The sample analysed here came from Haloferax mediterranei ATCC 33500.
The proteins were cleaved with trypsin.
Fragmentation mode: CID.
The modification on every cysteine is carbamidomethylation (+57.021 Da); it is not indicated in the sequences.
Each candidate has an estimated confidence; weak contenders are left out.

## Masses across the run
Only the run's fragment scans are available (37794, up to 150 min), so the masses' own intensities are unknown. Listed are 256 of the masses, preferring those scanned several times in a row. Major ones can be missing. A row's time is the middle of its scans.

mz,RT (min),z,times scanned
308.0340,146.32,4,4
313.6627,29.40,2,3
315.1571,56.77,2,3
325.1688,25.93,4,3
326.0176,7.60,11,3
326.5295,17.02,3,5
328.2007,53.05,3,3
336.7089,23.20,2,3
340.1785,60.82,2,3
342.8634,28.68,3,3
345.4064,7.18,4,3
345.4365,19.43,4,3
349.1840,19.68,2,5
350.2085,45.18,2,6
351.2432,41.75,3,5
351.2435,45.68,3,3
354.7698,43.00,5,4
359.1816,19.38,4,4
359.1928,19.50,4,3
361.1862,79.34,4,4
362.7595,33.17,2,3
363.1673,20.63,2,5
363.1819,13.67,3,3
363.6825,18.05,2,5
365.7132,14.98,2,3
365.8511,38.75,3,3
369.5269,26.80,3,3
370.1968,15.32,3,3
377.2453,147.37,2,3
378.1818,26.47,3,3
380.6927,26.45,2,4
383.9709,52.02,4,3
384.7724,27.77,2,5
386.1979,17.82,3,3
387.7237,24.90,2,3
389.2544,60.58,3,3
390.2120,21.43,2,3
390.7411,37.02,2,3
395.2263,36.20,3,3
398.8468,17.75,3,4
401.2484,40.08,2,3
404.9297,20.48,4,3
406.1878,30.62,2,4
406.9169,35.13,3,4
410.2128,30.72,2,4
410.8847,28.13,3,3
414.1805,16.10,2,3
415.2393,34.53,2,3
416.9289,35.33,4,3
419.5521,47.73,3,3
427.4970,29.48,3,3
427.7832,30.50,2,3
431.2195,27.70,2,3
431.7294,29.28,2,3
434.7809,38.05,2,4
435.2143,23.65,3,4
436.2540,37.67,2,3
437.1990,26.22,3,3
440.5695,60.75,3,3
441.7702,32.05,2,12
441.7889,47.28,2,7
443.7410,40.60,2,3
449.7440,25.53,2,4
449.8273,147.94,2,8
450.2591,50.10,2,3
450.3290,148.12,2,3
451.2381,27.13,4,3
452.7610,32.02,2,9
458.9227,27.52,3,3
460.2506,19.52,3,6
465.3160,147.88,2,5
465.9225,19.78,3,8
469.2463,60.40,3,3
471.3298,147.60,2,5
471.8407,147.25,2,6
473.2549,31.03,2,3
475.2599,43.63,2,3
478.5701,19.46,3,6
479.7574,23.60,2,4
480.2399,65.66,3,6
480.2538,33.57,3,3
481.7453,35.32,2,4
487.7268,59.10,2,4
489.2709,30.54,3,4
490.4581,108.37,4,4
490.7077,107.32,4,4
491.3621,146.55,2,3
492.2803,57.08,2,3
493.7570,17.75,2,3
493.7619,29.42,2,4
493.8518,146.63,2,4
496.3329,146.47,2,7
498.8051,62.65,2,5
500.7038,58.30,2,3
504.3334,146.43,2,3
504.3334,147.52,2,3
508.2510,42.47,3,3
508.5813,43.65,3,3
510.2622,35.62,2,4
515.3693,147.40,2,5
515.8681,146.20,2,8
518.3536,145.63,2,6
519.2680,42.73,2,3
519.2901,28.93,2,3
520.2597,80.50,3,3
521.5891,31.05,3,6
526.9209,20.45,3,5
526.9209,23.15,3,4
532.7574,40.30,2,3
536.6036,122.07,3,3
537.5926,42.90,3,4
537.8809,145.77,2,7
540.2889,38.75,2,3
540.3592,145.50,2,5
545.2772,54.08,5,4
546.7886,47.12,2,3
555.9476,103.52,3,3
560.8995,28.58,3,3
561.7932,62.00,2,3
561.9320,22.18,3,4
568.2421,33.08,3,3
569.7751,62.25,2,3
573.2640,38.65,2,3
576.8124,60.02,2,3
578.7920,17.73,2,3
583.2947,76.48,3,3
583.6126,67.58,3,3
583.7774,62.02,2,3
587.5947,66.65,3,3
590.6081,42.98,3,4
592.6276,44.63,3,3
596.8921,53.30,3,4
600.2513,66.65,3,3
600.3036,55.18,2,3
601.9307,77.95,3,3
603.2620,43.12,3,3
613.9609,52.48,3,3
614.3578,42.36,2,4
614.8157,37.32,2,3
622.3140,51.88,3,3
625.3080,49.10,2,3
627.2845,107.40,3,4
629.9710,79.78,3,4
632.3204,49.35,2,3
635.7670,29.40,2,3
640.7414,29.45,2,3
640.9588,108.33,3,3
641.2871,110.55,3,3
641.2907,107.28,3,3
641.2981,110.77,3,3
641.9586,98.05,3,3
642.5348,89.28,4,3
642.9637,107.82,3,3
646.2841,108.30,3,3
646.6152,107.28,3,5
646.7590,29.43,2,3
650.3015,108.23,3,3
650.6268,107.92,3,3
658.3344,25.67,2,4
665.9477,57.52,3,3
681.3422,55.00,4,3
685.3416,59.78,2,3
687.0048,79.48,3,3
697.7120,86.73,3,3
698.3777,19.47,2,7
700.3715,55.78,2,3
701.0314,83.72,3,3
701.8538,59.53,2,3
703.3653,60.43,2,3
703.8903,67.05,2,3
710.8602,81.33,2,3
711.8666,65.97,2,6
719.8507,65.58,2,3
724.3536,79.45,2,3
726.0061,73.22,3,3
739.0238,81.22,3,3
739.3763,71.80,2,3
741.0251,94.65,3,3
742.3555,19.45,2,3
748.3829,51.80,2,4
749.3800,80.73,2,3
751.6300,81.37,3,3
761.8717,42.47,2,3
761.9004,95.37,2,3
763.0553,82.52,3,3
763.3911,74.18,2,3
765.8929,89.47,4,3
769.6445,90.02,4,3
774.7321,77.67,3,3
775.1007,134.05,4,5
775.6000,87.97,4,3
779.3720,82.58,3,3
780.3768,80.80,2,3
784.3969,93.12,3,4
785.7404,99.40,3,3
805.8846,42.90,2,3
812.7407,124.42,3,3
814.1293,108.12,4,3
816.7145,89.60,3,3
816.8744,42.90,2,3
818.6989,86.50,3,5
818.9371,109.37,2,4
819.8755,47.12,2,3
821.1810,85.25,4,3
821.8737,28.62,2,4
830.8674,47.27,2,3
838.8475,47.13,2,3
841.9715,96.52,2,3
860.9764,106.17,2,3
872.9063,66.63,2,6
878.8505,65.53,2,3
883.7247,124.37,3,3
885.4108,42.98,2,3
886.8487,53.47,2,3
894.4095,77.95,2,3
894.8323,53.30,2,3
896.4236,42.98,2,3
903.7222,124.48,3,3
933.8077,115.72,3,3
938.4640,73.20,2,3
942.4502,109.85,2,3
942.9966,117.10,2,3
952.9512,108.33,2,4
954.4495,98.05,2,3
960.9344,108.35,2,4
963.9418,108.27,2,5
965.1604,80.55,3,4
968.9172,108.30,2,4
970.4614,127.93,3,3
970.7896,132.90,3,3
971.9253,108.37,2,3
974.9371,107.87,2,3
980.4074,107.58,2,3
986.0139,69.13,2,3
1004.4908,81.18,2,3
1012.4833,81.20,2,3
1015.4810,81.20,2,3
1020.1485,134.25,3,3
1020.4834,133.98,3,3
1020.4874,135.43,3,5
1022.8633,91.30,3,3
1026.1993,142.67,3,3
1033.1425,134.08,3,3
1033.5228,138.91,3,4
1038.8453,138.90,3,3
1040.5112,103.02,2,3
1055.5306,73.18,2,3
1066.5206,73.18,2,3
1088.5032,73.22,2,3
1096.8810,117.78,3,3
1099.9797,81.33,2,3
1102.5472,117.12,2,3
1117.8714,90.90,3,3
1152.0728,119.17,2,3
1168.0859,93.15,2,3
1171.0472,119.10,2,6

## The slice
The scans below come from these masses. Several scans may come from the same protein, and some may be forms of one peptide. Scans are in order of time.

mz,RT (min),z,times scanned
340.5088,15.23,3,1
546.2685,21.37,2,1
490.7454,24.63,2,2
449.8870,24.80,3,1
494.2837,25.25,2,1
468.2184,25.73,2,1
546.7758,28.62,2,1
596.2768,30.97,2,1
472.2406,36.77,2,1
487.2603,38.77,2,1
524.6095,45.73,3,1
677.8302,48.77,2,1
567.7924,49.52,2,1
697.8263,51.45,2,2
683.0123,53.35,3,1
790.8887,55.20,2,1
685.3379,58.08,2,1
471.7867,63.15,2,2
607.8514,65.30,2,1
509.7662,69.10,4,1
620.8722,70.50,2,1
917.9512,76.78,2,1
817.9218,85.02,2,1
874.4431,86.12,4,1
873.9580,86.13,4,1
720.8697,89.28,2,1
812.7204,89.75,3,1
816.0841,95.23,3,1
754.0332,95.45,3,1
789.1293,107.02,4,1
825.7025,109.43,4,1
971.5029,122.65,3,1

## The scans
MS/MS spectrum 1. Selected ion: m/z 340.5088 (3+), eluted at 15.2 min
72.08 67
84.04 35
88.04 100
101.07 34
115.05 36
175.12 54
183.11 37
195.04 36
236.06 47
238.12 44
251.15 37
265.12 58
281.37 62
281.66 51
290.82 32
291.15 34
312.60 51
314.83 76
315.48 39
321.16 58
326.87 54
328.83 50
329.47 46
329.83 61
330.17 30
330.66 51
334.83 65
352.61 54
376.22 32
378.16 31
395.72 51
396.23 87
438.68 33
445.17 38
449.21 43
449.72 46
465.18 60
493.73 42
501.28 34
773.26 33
Proposed peptide: DNLDHLHR (confidence 0.50); alternatively something unlisted (confidence 0.50)
Protein: Oligoendopeptidase (pepF, I3R5W6), if the peptide is right
Fragment matches: a1 = 88.04, y1 = 175.12, y4²⁺ = 281.66, y5-H2O²⁺ = 330.17, precursor-NH3³⁺ = 334.83, y6²⁺ = 395.72

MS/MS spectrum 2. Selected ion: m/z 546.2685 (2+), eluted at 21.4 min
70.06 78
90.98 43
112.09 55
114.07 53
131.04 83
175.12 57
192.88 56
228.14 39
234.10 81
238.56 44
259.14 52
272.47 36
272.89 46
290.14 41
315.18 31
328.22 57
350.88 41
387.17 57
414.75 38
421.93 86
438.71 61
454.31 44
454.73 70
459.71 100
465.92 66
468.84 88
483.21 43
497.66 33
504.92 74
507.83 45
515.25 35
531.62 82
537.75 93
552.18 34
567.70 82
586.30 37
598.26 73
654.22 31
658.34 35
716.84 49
Proposed peptide: unidentified

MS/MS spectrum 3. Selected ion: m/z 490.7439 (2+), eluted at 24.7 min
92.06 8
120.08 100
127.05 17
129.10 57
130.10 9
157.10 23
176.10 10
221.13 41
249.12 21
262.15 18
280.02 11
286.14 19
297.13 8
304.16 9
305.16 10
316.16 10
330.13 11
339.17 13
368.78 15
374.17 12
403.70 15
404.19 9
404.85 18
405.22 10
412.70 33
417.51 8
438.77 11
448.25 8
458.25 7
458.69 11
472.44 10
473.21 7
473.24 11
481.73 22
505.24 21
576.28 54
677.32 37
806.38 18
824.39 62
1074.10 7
Proposed peptide: GVFTADQSR (confidence 0.99)
Protein: Imidazolonepropionase (hutI, I3RB42)
Fragment matches: Imm-F = 120.08, a2 = 129.10, b2 = 157.10, y2 = 262.15, b3 = 304.16, y6²⁺ = 339.17, y7-H2O²⁺ = 403.70, y7-NH3²⁺ = 404.19, b4 = 405.22, y7²⁺ = 412.70, b5-H2O = 458.25, precursor-H2O²⁺ = 481.73, y4 = 505.24, y5 = 576.28, y6 = 677.32, b8 = 806.38, y7 = 824.39

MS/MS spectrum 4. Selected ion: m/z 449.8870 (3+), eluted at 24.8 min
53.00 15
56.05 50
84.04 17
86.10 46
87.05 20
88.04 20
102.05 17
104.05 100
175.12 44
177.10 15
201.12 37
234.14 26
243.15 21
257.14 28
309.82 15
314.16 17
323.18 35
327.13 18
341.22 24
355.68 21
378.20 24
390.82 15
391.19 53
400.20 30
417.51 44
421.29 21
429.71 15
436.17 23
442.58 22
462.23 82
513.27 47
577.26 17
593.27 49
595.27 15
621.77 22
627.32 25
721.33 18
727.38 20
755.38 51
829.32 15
Proposed peptide: RNELNQMASER (confidence 0.99)
Protein: Coiled-coil protein (HFX_0854, I3R2W5)
Fragment matches: Imm-E-H2O = 84.04, Imm-L/I = 86.10, Imm-E = 102.05, Imm-M = 104.05, y1 = 175.12, b4²⁺ = 257.14, b5²⁺ = 314.16, b6²⁺ = 378.20, y3 = 391.19, b3 = 400.20, y4 = 462.23, b4 = 513.27, y5 = 593.27, b5 = 627.32, y6 = 721.33, b6 = 755.38

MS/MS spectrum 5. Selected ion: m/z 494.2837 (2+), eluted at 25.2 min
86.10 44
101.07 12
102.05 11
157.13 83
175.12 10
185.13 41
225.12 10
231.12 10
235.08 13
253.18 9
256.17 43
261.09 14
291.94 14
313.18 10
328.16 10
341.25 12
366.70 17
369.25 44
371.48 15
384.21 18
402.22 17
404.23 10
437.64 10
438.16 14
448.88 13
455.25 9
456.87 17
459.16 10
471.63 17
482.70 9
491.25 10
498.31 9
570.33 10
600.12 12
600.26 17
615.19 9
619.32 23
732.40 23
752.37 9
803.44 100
Proposed peptide: AIALQSTQR (confidence 0.99)
Protein: Uncharacterized protein (HFX_0293, I3R1C2)
Fragment matches: Imm-L/I = 86.10, Imm-Q = 101.07, a2 = 157.13, y1 = 175.12, b2 = 185.13, b3 = 256.17, a4 = 341.25, y6²⁺ = 366.70, b4 = 369.25, y7²⁺ = 402.22, y3 = 404.23, y4 = 491.25, y5 = 619.32, y6 = 732.40, y7 = 803.44

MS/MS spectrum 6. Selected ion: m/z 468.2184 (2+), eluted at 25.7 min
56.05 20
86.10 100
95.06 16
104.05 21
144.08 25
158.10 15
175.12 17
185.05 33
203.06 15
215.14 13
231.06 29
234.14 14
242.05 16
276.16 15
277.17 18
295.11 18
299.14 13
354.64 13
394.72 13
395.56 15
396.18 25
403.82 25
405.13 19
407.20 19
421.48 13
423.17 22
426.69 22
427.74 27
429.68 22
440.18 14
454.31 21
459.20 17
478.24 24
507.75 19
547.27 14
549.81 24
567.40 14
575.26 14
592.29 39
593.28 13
Proposed peptide: DDLNAMTR (confidence 0.99)
Protein: Coiled-coil protein (HFX_0854, I3R2W5)
Fragment matches: Imm-L/I = 86.10, Imm-M = 104.05, y1-NH3 = 158.10, y1 = 175.12, a2 = 203.06, b2 = 231.06, y2 = 276.16, y3 = 407.20, b4-H2O = 440.18, precursor-H2O²⁺ = 459.20, y4 = 478.24, y5-NH3 = 575.26, y5 = 592.29

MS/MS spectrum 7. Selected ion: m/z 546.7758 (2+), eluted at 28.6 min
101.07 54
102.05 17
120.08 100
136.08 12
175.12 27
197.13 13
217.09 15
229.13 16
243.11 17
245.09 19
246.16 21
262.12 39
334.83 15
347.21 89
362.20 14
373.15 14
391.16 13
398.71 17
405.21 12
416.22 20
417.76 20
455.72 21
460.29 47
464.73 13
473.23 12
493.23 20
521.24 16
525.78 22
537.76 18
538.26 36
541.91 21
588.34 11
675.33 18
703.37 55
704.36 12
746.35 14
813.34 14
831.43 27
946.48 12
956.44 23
Proposed peptide: FNQDQITAR (confidence 0.99)
Protein: Uncharacterized protein (HFX_0293, I3R1C2)
Fragment matches: Imm-Q = 101.07, Imm-F = 120.08, y1 = 175.12, y2-NH3 = 229.13, int. NQ = 243.11, b2-NH3 = 245.09, y2 = 246.16, b2 = 262.12, y3 = 347.21, b3-NH3 = 373.15, y7²⁺ = 416.22, y4 = 460.29, y8-NH3²⁺ = 464.73, y8²⁺ = 473.23, precursor-H2O²⁺ = 537.76, precursor-NH3²⁺ = 538.26, y5 = 588.34, y6 = 703.37, b6 = 746.35, y7 = 831.43

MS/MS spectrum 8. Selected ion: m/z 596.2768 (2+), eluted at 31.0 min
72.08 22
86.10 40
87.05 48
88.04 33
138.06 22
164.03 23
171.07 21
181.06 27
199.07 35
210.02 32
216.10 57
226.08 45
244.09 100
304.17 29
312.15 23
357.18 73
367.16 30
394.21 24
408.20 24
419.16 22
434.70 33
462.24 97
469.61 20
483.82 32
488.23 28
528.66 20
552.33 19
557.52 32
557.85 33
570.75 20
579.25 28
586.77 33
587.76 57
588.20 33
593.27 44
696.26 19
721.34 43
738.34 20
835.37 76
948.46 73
Relative to scan 4, the neutral mass is about 156.10 Da lighter. Recurring here: scan 4's y4, y5 and y6. Shifted by that mass: that scan's b3 to 244.09 (b2 here), b4 to 357.18 (b3 here).
Proposed peptide: NELNQMASER (confidence 0.99)
Protein: Coiled-coil protein (HFX_0854, I3R2W5)
Fragment matches: Imm-L/I = 86.10, a2 = 216.10, b2-H2O = 226.08, b2 = 244.09, y2 = 304.17, b3 = 357.18, int. MASE = 419.16, y4 = 462.24, precursor-NH3²⁺ = 587.76, y5 = 593.27, y6 = 721.34, y7 = 835.37, y8 = 948.46

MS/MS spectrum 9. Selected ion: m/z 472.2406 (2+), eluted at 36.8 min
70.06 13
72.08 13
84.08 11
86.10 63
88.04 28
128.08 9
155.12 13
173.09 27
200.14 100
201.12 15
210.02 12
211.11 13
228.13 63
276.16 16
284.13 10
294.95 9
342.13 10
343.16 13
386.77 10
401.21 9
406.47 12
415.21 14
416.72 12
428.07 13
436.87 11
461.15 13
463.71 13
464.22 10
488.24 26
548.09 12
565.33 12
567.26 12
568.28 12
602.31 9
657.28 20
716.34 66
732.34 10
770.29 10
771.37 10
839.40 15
Proposed peptide: NIDLPDEK (confidence 0.99)
Protein: Coiled-coil protein (HFX_0854, I3R2W5)
Fragment matches: Imm-P = 70.06, Imm-K-NH3 = 84.08, Imm-L/I = 86.10, Imm-D = 88.04, a2 = 200.14, b2-NH3 = 211.11, b2 = 228.13, y2 = 276.16, int. PDE = 342.13, b3 = 343.16, y7²⁺ = 415.21, y4 = 488.24, y6 = 716.34

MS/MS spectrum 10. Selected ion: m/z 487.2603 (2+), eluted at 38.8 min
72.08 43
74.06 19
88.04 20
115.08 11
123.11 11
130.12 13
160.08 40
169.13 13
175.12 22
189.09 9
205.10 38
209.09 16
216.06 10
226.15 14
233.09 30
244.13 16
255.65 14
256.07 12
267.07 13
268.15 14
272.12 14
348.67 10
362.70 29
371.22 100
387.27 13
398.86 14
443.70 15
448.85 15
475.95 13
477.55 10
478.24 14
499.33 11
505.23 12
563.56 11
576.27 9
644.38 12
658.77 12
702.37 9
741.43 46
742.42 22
Proposed peptide: MTPQEVIR (confidence 0.95)
Protein: Imidazolonepropionase (hutI, I3RB42)
Fragment matches: Imm-V = 72.08, Imm-T = 74.06, y1 = 175.12, a2 = 205.10, b2 = 233.09, y6-NH3²⁺ = 362.70, y6²⁺ = 371.22, y3 = 387.27, y5 = 644.38, y6 = 741.43

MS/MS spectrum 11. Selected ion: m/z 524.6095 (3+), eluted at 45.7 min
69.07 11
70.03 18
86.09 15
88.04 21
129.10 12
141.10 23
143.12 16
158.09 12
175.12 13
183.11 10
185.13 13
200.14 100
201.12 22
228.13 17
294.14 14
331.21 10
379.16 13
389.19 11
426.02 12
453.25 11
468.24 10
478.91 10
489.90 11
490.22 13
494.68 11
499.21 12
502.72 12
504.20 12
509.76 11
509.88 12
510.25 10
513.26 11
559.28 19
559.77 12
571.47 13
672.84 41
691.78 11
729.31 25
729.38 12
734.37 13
Proposed peptide: NIDLPDEKLENGSK (confidence 0.60); alternatively something unlisted (confidence 0.40)
Protein: Coiled-coil protein (HFX_0854, I3R2W5), if the peptide is right
Fragment matches: Imm-L/I = 86.09, Imm-D = 88.04, a2 = 200.14, b2 = 228.13, y9²⁺ = 510.25, y12²⁺ = 672.84, y13²⁺ = 729.38

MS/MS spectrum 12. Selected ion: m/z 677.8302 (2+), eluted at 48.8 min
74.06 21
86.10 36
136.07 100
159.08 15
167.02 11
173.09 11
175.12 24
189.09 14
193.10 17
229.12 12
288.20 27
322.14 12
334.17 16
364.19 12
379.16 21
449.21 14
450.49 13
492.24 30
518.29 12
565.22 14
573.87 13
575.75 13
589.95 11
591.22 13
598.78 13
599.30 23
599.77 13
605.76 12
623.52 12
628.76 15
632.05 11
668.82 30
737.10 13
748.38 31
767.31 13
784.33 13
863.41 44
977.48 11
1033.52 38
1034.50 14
Proposed peptide: TGYGLDTETELR (confidence 0.99)
Protein: Imidazolonepropionase (hutI, I3RB42)
Fragment matches: a1 = 74.06, Imm-L/I = 86.10, Imm-Y = 136.07, b2 = 159.08, y1 = 175.12, int. LD = 229.12, y2 = 288.20, int. YGL = 334.17, b4 = 379.16, b5 = 492.24, y4 = 518.29, y10²⁺ = 598.78, precursor-H2O²⁺ = 668.82, y6 = 748.38, y7 = 863.41, y9 = 1033.52

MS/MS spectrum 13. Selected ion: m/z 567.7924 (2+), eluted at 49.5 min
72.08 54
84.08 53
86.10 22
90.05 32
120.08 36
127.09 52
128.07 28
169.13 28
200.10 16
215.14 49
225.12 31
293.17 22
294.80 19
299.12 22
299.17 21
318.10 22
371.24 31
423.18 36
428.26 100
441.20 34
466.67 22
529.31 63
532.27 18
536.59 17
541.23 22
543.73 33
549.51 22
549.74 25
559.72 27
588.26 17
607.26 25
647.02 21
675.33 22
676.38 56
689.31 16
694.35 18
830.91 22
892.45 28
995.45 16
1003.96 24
Proposed peptide: ELDTFTGPVR (confidence 0.99)
Protein: Uncharacterized protein (HFX_0293, I3R1C2)
Fragment matches: Imm-V = 72.08, Imm-L/I = 86.10, Imm-F = 120.08, a2 = 215.14, b2-H2O = 225.12, y3 = 371.24, y4 = 428.26, b4-H2O = 441.20, y5 = 529.31, b5-H2O = 588.26, y6 = 676.38, b6-H2O = 689.31, y8 = 892.45

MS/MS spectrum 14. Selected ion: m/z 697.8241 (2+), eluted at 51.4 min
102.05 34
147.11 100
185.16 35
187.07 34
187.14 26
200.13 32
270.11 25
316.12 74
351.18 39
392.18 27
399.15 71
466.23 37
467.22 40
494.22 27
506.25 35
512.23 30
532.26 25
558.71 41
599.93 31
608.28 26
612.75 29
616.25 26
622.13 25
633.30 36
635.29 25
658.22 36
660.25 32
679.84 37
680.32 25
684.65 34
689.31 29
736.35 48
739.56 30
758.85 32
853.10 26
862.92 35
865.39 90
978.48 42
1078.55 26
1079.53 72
Proposed peptide: EGETLETEDLMK (confidence 0.99)
Protein: Coiled-coil protein (HFX_0854, I3R2W5)
Fragment matches: y1 = 147.11, b2 = 187.07, b3 = 316.12, b4-H2O = 399.15, b5-H2O = 512.23, y11²⁺ = 633.30, y5 = 635.29, precursor-NH3²⁺ = 689.31, y6 = 736.35, y7 = 865.39, y8 = 978.48, y9 = 1079.53

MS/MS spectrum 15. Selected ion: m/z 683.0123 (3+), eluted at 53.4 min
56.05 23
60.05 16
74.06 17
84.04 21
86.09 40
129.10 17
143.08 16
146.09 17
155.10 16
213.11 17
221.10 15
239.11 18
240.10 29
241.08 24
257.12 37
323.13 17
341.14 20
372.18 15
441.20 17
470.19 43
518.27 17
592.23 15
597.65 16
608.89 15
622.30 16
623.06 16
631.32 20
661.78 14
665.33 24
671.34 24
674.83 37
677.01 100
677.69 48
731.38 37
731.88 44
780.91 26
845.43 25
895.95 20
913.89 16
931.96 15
Proposed peptide: QQTEVLSTEDERELIEK (confidence 0.90)
Protein: Coiled-coil protein (HFX_0854, I3R2W5)
Fragment matches: Imm-L/I = 86.09, b2-H2O = 239.11, b2-NH3 = 240.10, b3-NH3 = 341.14, b4-NH3 = 470.19, y10-H2O²⁺ = 622.30, y10²⁺ = 631.32, y11²⁺ = 674.83, precursor-H2O³⁺ = 677.01, y12²⁺ = 731.38, y12²⁺ 13C = 731.88, y13²⁺ = 780.91, y14²⁺ = 845.43, y15²⁺ = 895.95

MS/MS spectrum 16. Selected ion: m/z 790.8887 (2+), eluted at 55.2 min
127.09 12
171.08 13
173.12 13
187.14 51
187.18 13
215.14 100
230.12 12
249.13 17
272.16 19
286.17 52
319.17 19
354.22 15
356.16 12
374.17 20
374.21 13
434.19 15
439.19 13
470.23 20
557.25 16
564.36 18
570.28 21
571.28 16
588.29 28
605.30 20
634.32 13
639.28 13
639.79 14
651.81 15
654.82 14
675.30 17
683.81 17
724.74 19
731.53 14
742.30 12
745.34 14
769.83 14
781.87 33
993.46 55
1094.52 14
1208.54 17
Proposed peptide: TLASNTPDFSIDSGR (confidence 0.99)
Protein: Uncharacterized protein (HFX_0293, I3R1C2)
Fragment matches: a2 = 187.14, b2 = 215.14, int. LAS = 272.16, b3 = 286.17, y3 = 319.17, int. ASNT = 374.17, y4 = 434.19, b5-NH3 = 470.23, b6-H2O = 570.28, b6-NH3 = 571.28, b6 = 588.29, y6 = 634.32, y12-H2O²⁺ = 639.28, y12-NH3²⁺ = 639.79, y13-NH3²⁺ = 675.30, y13²⁺ = 683.81, precursor-H2O²⁺ = 781.87, y9 = 993.46, y10 = 1094.52, y11 = 1208.54

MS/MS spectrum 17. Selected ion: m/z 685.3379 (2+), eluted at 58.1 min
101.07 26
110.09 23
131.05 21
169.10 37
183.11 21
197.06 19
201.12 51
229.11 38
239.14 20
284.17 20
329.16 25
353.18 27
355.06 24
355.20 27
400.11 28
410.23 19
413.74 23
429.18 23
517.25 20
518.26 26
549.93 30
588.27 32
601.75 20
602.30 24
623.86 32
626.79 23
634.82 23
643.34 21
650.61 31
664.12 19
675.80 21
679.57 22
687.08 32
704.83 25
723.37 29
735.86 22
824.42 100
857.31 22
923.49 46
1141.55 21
Proposed peptide: EVSMVTSYANLR (confidence 0.90)
Protein: Oligoendopeptidase (pepF, I3R5W6)
Fragment matches: a2 = 201.12, b2 = 229.11, b4-H2O = 429.18, y6 = 723.37, y7 = 824.42, y8 = 923.49, y10 = 1141.55

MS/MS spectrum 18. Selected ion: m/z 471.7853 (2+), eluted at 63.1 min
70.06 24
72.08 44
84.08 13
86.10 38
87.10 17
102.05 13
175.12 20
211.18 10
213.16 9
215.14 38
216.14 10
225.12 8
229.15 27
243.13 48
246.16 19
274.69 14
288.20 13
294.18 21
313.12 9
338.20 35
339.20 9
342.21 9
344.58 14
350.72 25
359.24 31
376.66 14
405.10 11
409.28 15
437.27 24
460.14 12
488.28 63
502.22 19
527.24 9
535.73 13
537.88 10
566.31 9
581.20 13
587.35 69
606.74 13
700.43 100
Proposed peptide: ELLVELAR (confidence 0.99)
Protein: Uncharacterized protein (HFX_0293, I3R1C2)
Fragment matches: Imm-V = 72.08, Imm-L/I = 86.10, y1 = 175.12, int. LV = 213.16, a2 = 215.14, b2-H2O = 225.12, b2 = 243.13, y2 = 246.16, y5²⁺ = 294.18, b3-H2O = 338.20, y3-NH3 = 342.21, y6²⁺ = 350.72, y3 = 359.24, b4-H2O = 437.27, y4 = 488.28, b5-H2O = 566.31, y5 = 587.35, y6 = 700.43

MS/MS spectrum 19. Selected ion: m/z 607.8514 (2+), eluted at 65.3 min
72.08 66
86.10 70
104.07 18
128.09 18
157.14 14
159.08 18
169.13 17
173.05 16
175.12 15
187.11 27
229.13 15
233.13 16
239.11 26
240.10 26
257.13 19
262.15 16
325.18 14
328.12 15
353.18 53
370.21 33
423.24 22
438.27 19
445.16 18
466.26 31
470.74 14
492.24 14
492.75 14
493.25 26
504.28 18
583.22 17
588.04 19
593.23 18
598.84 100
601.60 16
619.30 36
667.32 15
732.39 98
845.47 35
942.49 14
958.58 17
Proposed peptide: QQLIIDELSR (confidence 0.90)
Protein: Uncharacterized protein (HFX_0293, I3R1C2)
Fragment matches: Imm-L/I = 86.10, y1 = 175.12, a2 = 229.13, b2-H2O = 239.11, b2-NH3 = 240.10, b2 = 257.13, y2 = 262.15, b3-NH3 = 353.18, b3 = 370.21, y7²⁺ = 423.24, b4-NH3 = 466.26, y4 = 504.28, precursor-H2O²⁺ = 598.84, y5 = 619.30, y6 = 732.39, y7 = 845.47

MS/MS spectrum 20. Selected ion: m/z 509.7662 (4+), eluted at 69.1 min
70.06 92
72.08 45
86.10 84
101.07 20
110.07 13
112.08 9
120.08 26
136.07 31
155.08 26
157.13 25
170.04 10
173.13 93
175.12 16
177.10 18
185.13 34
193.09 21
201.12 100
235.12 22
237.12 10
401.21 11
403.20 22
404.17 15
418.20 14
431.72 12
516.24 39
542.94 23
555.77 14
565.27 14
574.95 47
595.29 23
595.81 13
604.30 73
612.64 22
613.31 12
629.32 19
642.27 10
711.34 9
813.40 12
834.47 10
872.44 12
Proposed peptide: TVLPGFVDPHTHAVFAGDR (confidence 0.99)
Protein: Imidazolonepropionase (hutI, I3RB42)
Fragment matches: Imm-P = 70.06, Imm-V = 72.08, Imm-L/I = 86.10, Imm-H = 110.07, Imm-F = 120.08, int. PG = 155.08, a2 = 173.13, y1 = 175.12, b2 = 201.12, int. PH = 235.12, y11³⁺ = 403.20, y4 = 418.20, int. PGFVD = 516.24, y10²⁺ = 555.77, y5 = 565.27, y16³⁺ = 574.95, y11-H2O²⁺ = 595.29, y11²⁺ = 604.30, y17³⁺ = 612.64, y13²⁺ = 711.34, y15²⁺ = 813.40, y8 = 872.44

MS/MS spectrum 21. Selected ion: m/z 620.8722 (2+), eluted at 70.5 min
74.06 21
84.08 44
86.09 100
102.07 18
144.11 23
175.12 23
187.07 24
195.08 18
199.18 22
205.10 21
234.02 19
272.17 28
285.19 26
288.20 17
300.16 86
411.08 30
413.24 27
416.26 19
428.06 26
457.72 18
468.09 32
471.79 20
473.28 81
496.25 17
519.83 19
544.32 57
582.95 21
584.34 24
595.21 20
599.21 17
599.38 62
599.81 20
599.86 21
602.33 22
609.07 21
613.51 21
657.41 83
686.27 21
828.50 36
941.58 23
Proposed peptide: GELIK[Carbamyl]LAGQLR (confidence 0.90)
Protein: Coiled-coil protein (HFX_0854, I3R2W5)
Fragment matches: Imm-L/I = 86.09, y1 = 175.12, b2 = 187.07, y2 = 288.20, b3 = 300.16, b4 = 413.24, y3 = 416.26, y4 = 473.28, y5 = 544.32, b5 = 584.34, y6 = 657.41, y7 = 828.50, y8 = 941.58

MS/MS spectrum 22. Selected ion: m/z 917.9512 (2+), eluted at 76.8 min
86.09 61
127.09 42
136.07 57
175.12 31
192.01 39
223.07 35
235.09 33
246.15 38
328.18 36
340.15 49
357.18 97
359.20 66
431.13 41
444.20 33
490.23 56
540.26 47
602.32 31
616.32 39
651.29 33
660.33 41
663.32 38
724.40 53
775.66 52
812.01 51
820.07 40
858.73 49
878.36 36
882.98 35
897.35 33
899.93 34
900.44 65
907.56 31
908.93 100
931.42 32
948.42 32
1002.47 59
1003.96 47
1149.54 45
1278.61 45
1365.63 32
Proposed peptide: QEVLSEFDVQGLDEAR (confidence 0.99)
Protein: Coiled-coil protein (HFX_0854, I3R2W5)
Fragment matches: Imm-L/I = 86.09, y1 = 175.12, y2 = 246.15, b3-NH3 = 340.15, b3 = 357.18, y4 = 490.23, b5-NH3 = 540.26, y6 = 660.33, precursor-H2O²⁺ = 908.93, b8-NH3 = 931.42, b8 = 948.42, y9 = 1002.47, y10 = 1149.54, y11 = 1278.61, y12 = 1365.63

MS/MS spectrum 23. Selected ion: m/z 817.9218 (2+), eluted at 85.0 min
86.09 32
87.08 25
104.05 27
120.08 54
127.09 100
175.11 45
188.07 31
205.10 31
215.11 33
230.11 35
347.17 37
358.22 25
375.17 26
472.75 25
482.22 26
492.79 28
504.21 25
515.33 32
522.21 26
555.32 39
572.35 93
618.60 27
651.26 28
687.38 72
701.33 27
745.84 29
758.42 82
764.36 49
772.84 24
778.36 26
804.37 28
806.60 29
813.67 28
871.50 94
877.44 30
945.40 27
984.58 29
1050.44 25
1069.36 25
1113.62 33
Proposed peptide: GATYEEILADGGGILR (confidence 0.99)
Protein: Imidazolonepropionase (hutI, I3RB42)
Fragment matches: Imm-L/I = 86.09, b3 = 230.11, b4-H2O = 375.17, y10²⁺ = 492.79, b5-H2O = 504.21, y5 = 515.33, b5 = 522.21, y6-NH3 = 555.32, y6 = 572.35, b6 = 651.26, y7 = 687.38, y8 = 758.42, b7 = 764.36, y9 = 871.50, b8 = 877.44, y10 = 984.58, y11 = 1113.62

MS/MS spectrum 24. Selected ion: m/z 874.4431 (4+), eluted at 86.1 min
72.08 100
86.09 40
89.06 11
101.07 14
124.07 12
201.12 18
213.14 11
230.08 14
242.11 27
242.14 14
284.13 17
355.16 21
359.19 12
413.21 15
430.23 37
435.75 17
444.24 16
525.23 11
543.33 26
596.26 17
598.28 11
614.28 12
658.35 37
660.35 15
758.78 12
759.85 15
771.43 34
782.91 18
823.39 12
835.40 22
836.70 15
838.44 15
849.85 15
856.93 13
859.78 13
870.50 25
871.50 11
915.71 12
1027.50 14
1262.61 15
Proposed peptide: GITSAAAN[Deamidated]ALDRDDGTGTLQPGSPADAVVLDIPSAR via the M+1 peak (confidence 0.35); alternatively GITSAAANALDRDDGTGTLQPGSPADAVVLDIPSAR via the M+2 peak (confidence 0.15); alternatively GITSAAANALDRDDGTGTLQ[Deamidated]PGSPADAVVLDIPSAR via the M+1 peak (confidence 0.10); alternatively something unlisted (confidence 0.40)
The extra dalton could be deamidation or an isotope peak.
Protein: Imidazolonepropionase (hutI, I3RB42), if the peptide is right
Fragment matches for the leading candidate: Imm-V = 72.08, Imm-L/I = 86.09, int. PGS = 242.11, int. PAD = 284.13, int. PADA = 355.16, b4 = 359.19, y4-NH3 = 413.21, b5 = 430.23, y8²⁺ = 435.75, y5 = 543.33, y6 = 658.35, y7 = 771.43, y16²⁺ = 782.91, y17-NH3²⁺ = 838.44, y8 = 870.50

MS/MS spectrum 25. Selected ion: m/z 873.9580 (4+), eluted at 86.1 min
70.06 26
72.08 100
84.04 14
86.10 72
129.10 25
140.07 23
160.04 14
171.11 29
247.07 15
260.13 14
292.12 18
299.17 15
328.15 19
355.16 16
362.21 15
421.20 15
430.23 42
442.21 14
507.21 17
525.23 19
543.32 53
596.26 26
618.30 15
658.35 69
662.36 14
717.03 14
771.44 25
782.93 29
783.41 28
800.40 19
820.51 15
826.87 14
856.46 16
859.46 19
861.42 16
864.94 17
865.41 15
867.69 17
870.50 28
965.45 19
Proposed peptide: GITSAAANALDRDDGTGTLQPGSPADAVVLDIPSAR (confidence 0.60); alternatively something unlisted (confidence 0.40)
Protein: Imidazolonepropionase (hutI, I3RB42), if the peptide is right
Fragment matches: Imm-P = 70.06, Imm-V = 72.08, Imm-L/I = 86.10, b2 = 171.11, int. NAL = 299.17, int. PADA = 355.16, b5 = 430.23, int. PGSPAD = 525.23, y5 = 543.32, y6 = 658.35, y13²⁺ = 662.36, y7 = 771.44, y16²⁺ = 782.93, y8 = 870.50

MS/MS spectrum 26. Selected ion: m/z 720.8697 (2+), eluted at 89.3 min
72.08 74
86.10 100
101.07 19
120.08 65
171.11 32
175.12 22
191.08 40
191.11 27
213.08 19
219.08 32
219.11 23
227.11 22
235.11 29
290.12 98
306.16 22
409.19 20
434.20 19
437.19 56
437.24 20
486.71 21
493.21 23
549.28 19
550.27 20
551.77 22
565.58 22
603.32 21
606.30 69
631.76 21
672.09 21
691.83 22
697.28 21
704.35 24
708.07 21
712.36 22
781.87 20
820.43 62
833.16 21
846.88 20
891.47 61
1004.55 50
Proposed peptide: SMAFIATLGSVGMR (confidence 0.99)
Protein: Imidazolonepropionase (hutI, I3RB42)
Fragment matches: Imm-V = 72.08, Imm-L/I = 86.10, Imm-F = 120.08, int. LG = 171.11, y1 = 175.12, a2 = 191.08, b2 = 219.08, int. AF = 219.11, b3 = 290.12, y2 = 306.16, a4 = 409.19, b4 = 437.19, y9-H2O²⁺ = 437.24, y5 = 549.28, b5 = 550.27, y12-NH3²⁺ = 603.32, y6 = 606.30, b7-H2O = 704.35, precursor-NH3²⁺ = 712.36, y8 = 820.43, y9 = 891.47, y10 = 1004.55

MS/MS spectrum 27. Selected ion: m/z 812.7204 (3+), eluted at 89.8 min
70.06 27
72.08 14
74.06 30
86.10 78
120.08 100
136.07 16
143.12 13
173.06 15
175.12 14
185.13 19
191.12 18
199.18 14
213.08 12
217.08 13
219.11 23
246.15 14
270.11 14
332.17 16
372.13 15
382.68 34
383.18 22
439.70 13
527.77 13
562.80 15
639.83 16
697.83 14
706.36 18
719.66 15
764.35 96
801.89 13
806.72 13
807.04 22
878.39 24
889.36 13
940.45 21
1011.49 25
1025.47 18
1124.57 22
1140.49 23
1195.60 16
Proposed peptide: AFLDAGHEVALATDFNPNCFAR (confidence 0.99)
Protein: Imidazolonepropionase (hutI, I3RB42)
Fragment matches: Imm-P = 70.06, Imm-V = 72.08, Imm-T = 74.06, Imm-L/I = 86.10, Imm-F = 120.08, y1 = 175.12, int. AL = 185.13, a2 = 191.12, b2 = 219.11, y2 = 246.15, y6²⁺ = 382.68, y7²⁺ = 439.70, b11²⁺ = 562.80, b13-H2O²⁺ = 639.83, b14²⁺ = 706.36, y6 = 764.35, precursor-H2O³⁺ = 806.72, precursor-NH3³⁺ = 807.04, y7 = 878.39, b9 = 940.45, b10 = 1011.49, y8 = 1025.47, b11 = 1124.57, y9 = 1140.49, b12 = 1195.60

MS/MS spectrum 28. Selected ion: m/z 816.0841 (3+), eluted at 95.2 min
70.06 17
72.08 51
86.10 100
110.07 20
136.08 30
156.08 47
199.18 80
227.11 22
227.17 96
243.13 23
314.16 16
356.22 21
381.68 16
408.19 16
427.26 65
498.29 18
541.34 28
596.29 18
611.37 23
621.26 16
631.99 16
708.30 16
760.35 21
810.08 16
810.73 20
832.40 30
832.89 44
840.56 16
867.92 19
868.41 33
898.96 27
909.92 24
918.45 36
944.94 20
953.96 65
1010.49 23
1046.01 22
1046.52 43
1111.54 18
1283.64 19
Proposed peptide: LLEAIATAGGEHPVDVIPTFMGAH (confidence 0.90)
Protein: Imidazolonepropionase (hutI, I3RB42)
Fragment matches: Imm-P = 70.06, Imm-V = 72.08, Imm-L/I = 86.10, Imm-H = 110.07, y1 = 156.08, a2 = 199.18, y2 = 227.11, b2 = 227.17, int. LE = 243.13, b3 = 356.22, b4 = 427.26, y7 = 760.35, precursor-H2O³⁺ = 810.08, y16²⁺ = 832.40, y16²⁺ 13C = 832.89, y17²⁺ = 867.92, y18²⁺ = 918.45, y19-H2O²⁺ = 944.94, y19²⁺ = 953.96, y20²⁺ = 1010.49, y21²⁺ = 1046.01, y12 = 1283.64

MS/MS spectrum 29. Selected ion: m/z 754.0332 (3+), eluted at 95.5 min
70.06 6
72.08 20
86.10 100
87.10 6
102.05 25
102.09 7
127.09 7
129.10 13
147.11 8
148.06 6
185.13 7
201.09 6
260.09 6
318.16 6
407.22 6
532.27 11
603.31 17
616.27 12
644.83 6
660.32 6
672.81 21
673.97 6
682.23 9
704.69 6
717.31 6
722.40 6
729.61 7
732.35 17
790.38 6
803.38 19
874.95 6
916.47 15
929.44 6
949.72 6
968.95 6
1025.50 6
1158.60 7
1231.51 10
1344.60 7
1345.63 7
Proposed peptide: DKVEESGDLEELIAEAEEVR (confidence 0.90)
Protein: Coiled-coil protein (HFX_0854, I3R2W5)
Fragment matches: Imm-V = 72.08, Imm-L/I = 86.10, Imm-L/I 13C = 87.10, Imm-E = 102.05, int. IA = 185.13, int. AE = 201.09, int. SGD = 260.09, y4 = 532.27, y5 = 603.31, b11²⁺ = 616.27, b12²⁺ = 672.81, y6 = 732.35, y7 = 803.38, y8 = 916.47, b17²⁺ = 929.44, y10 = 1158.60, b11 = 1231.51, b12 = 1344.60

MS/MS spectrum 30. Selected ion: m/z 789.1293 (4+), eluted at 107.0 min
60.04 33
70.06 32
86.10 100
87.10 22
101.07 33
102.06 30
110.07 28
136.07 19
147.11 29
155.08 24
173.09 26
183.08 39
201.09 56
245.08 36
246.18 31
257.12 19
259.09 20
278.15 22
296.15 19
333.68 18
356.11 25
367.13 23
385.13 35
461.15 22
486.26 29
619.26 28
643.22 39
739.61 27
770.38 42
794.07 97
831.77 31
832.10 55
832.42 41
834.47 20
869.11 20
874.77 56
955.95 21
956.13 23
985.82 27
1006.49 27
Proposed peptide: EASDEELAANLTEHLDAMLEHGTTTVEVK (confidence 0.90)
Protein: Imidazolonepropionase (hutI, I3RB42)
Fragment matches: Imm-S = 60.04, Imm-L/I = 86.10, a1 = 102.06, Imm-H = 110.07, y1 = 147.11, a2 = 173.09, b2-H2O = 183.08, b2 = 201.09, int. DE = 245.08, y2 = 246.18, int. AAN = 257.12, int. EE = 259.09, b4-H2O = 385.13, int. SDEE = 461.15, y9²⁺ = 486.26, b6-H2O = 643.22, y21³⁺ = 770.38, y22³⁺ = 794.07, y23³⁺ = 831.77, y23³⁺ 13C = 832.10, y8 = 834.47, y24³⁺ = 874.77, y26³⁺ = 956.13

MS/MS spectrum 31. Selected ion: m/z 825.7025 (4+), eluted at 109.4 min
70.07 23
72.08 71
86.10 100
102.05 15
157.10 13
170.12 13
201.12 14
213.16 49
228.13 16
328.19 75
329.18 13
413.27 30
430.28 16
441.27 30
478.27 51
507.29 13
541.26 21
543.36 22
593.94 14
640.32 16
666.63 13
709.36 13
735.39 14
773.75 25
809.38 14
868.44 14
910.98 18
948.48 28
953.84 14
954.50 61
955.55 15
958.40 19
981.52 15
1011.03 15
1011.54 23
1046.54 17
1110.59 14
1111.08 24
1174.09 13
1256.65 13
Proposed peptide: VLDIPESNLVQATVESQHVDLGPSLDLAALR (confidence 0.90)
Protein: Uncharacterized protein (HFX_0293, I3R1C2)
Fragment matches: Imm-P = 70.07, Imm-V = 72.08, Imm-L/I = 86.10, Imm-E = 102.05, b2 = 213.16, int. NL = 228.13, b3 = 328.19, a4 = 413.27, y4 = 430.28, b4 = 441.27, y9²⁺ = 478.27, int. PESNL = 541.26, y5 = 543.36, y22³⁺ = 773.75, b8 = 868.44, y17²⁺ = 910.98, y27³⁺ = 953.84, y9 = 955.55, b9 = 981.52, y19²⁺ = 1011.03, y20²⁺ = 1046.54, y21²⁺ = 1110.59, b24-NH3²⁺ = 1256.65

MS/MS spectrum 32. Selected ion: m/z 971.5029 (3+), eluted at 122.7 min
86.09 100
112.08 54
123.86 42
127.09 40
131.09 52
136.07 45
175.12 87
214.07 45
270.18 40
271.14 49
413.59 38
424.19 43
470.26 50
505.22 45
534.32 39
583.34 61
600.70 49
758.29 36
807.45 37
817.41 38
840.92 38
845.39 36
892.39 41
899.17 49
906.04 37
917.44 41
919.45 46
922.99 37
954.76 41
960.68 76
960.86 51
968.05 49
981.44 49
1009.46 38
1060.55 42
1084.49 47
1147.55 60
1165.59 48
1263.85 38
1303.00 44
Proposed peptide: unidentified

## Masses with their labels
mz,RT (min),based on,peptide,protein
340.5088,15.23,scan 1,DNLDHLHR (only a guess),"pepF, if the peptide is right"
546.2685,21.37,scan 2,unknown,-
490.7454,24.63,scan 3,GVFTADQSR,hutI
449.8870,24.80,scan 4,RNELNQMASER,Coiled-coil protein (I3R2W5)
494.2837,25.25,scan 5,AIALQSTQR,Uncharacterized protein (I3R1C2)
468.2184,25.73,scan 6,DDLNAMTR,Coiled-coil protein (I3R2W5)
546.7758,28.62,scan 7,FNQDQITAR,Uncharacterized protein (I3R1C2)
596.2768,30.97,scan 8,NELNQMASER,Coiled-coil protein (I3R2W5)
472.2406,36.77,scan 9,NIDLPDEK,Coiled-coil protein (I3R2W5)
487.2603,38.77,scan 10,MTPQEVIR,hutI
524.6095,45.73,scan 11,NIDLPDEKLENGSK (uncertain),"Coiled-coil protein (I3R2W5), if the peptide is right"
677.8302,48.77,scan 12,TGYGLDTETELR,hutI
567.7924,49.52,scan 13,ELDTFTGPVR,Uncharacterized protein (I3R1C2)
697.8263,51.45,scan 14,EGETLETEDLMK,Coiled-coil protein (I3R2W5)
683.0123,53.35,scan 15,QQTEVLSTEDERELIEK,Coiled-coil protein (I3R2W5)
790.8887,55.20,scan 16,TLASNTPDFSIDSGR,Uncharacterized protein (I3R1C2)
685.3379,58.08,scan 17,EVSMVTSYANLR,pepF
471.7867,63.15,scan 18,ELLVELAR,Uncharacterized protein (I3R1C2)
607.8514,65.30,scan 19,QQLIIDELSR,Uncharacterized protein (I3R1C2)
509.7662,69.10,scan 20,TVLPGFVDPHTHAVFAGDR,hutI
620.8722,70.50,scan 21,GELIK[Carbamyl]LAGQLR,Coiled-coil protein (I3R2W5)
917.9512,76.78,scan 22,QEVLSEFDVQGLDEAR,Coiled-coil protein (I3R2W5)
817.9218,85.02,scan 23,GATYEEILADGGGILR,hutI
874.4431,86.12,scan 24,GITSAAAN[Deamidated]ALDRDDGTGTLQPGSPADAVVLDIPSAR via the M+1 peak (only a guess),"hutI, if the peptide is right"
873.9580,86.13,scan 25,GITSAAANALDRDDGTGTLQPGSPADAVVLDIPSAR (uncertain),"hutI, if the peptide is right"
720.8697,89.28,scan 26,SMAFIATLGSVGMR,hutI
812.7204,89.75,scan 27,AFLDAGHEVALATDFNPNCFAR,hutI
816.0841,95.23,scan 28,LLEAIATAGGEHPVDVIPTFMGAH,hutI
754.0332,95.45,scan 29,DKVEESGDLEELIAEAEEVR,Coiled-coil protein (I3R2W5)
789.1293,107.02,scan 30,EASDEELAANLTEHLDAMLEHGTTTVEVK,hutI
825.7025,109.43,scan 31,VLDIPESNLVQATVESQHVDLGPSLDLAALR,Uncharacterized protein (I3R1C2)
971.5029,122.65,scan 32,unknown,-

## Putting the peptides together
- Scans 3, 10, 12, 20, 23, 26, 27, 28 and 30: 9 peptides of Imidazolonepropionase (hutI, I3RB42). These scans cover residues 72-90, 100-115, 122-186, 225-233 and 310-353 of its 412 residues. Scans 24 and 25 may belong here too.
- Scans 4, 6, 8, 9, 14, 15, 21, 22 and 29: 9 peptides of Coiled-coil protein (HFX_0854, I3R2W5). These scans cover residues 5-28, 35-45, 48-58, 63-70, 140-156, 169-188 and 289-300 of its 307 residues. Scan 11 may belong here too.
- Scans 5, 7, 13, 16, 18, 19 and 31: 7 peptides of Uncharacterized protein (HFX_0293, I3R1C2). These scans cover residues 53-83, 107-116, 121-129, 135-151, 168-182 and 189-198 of its 442 residues.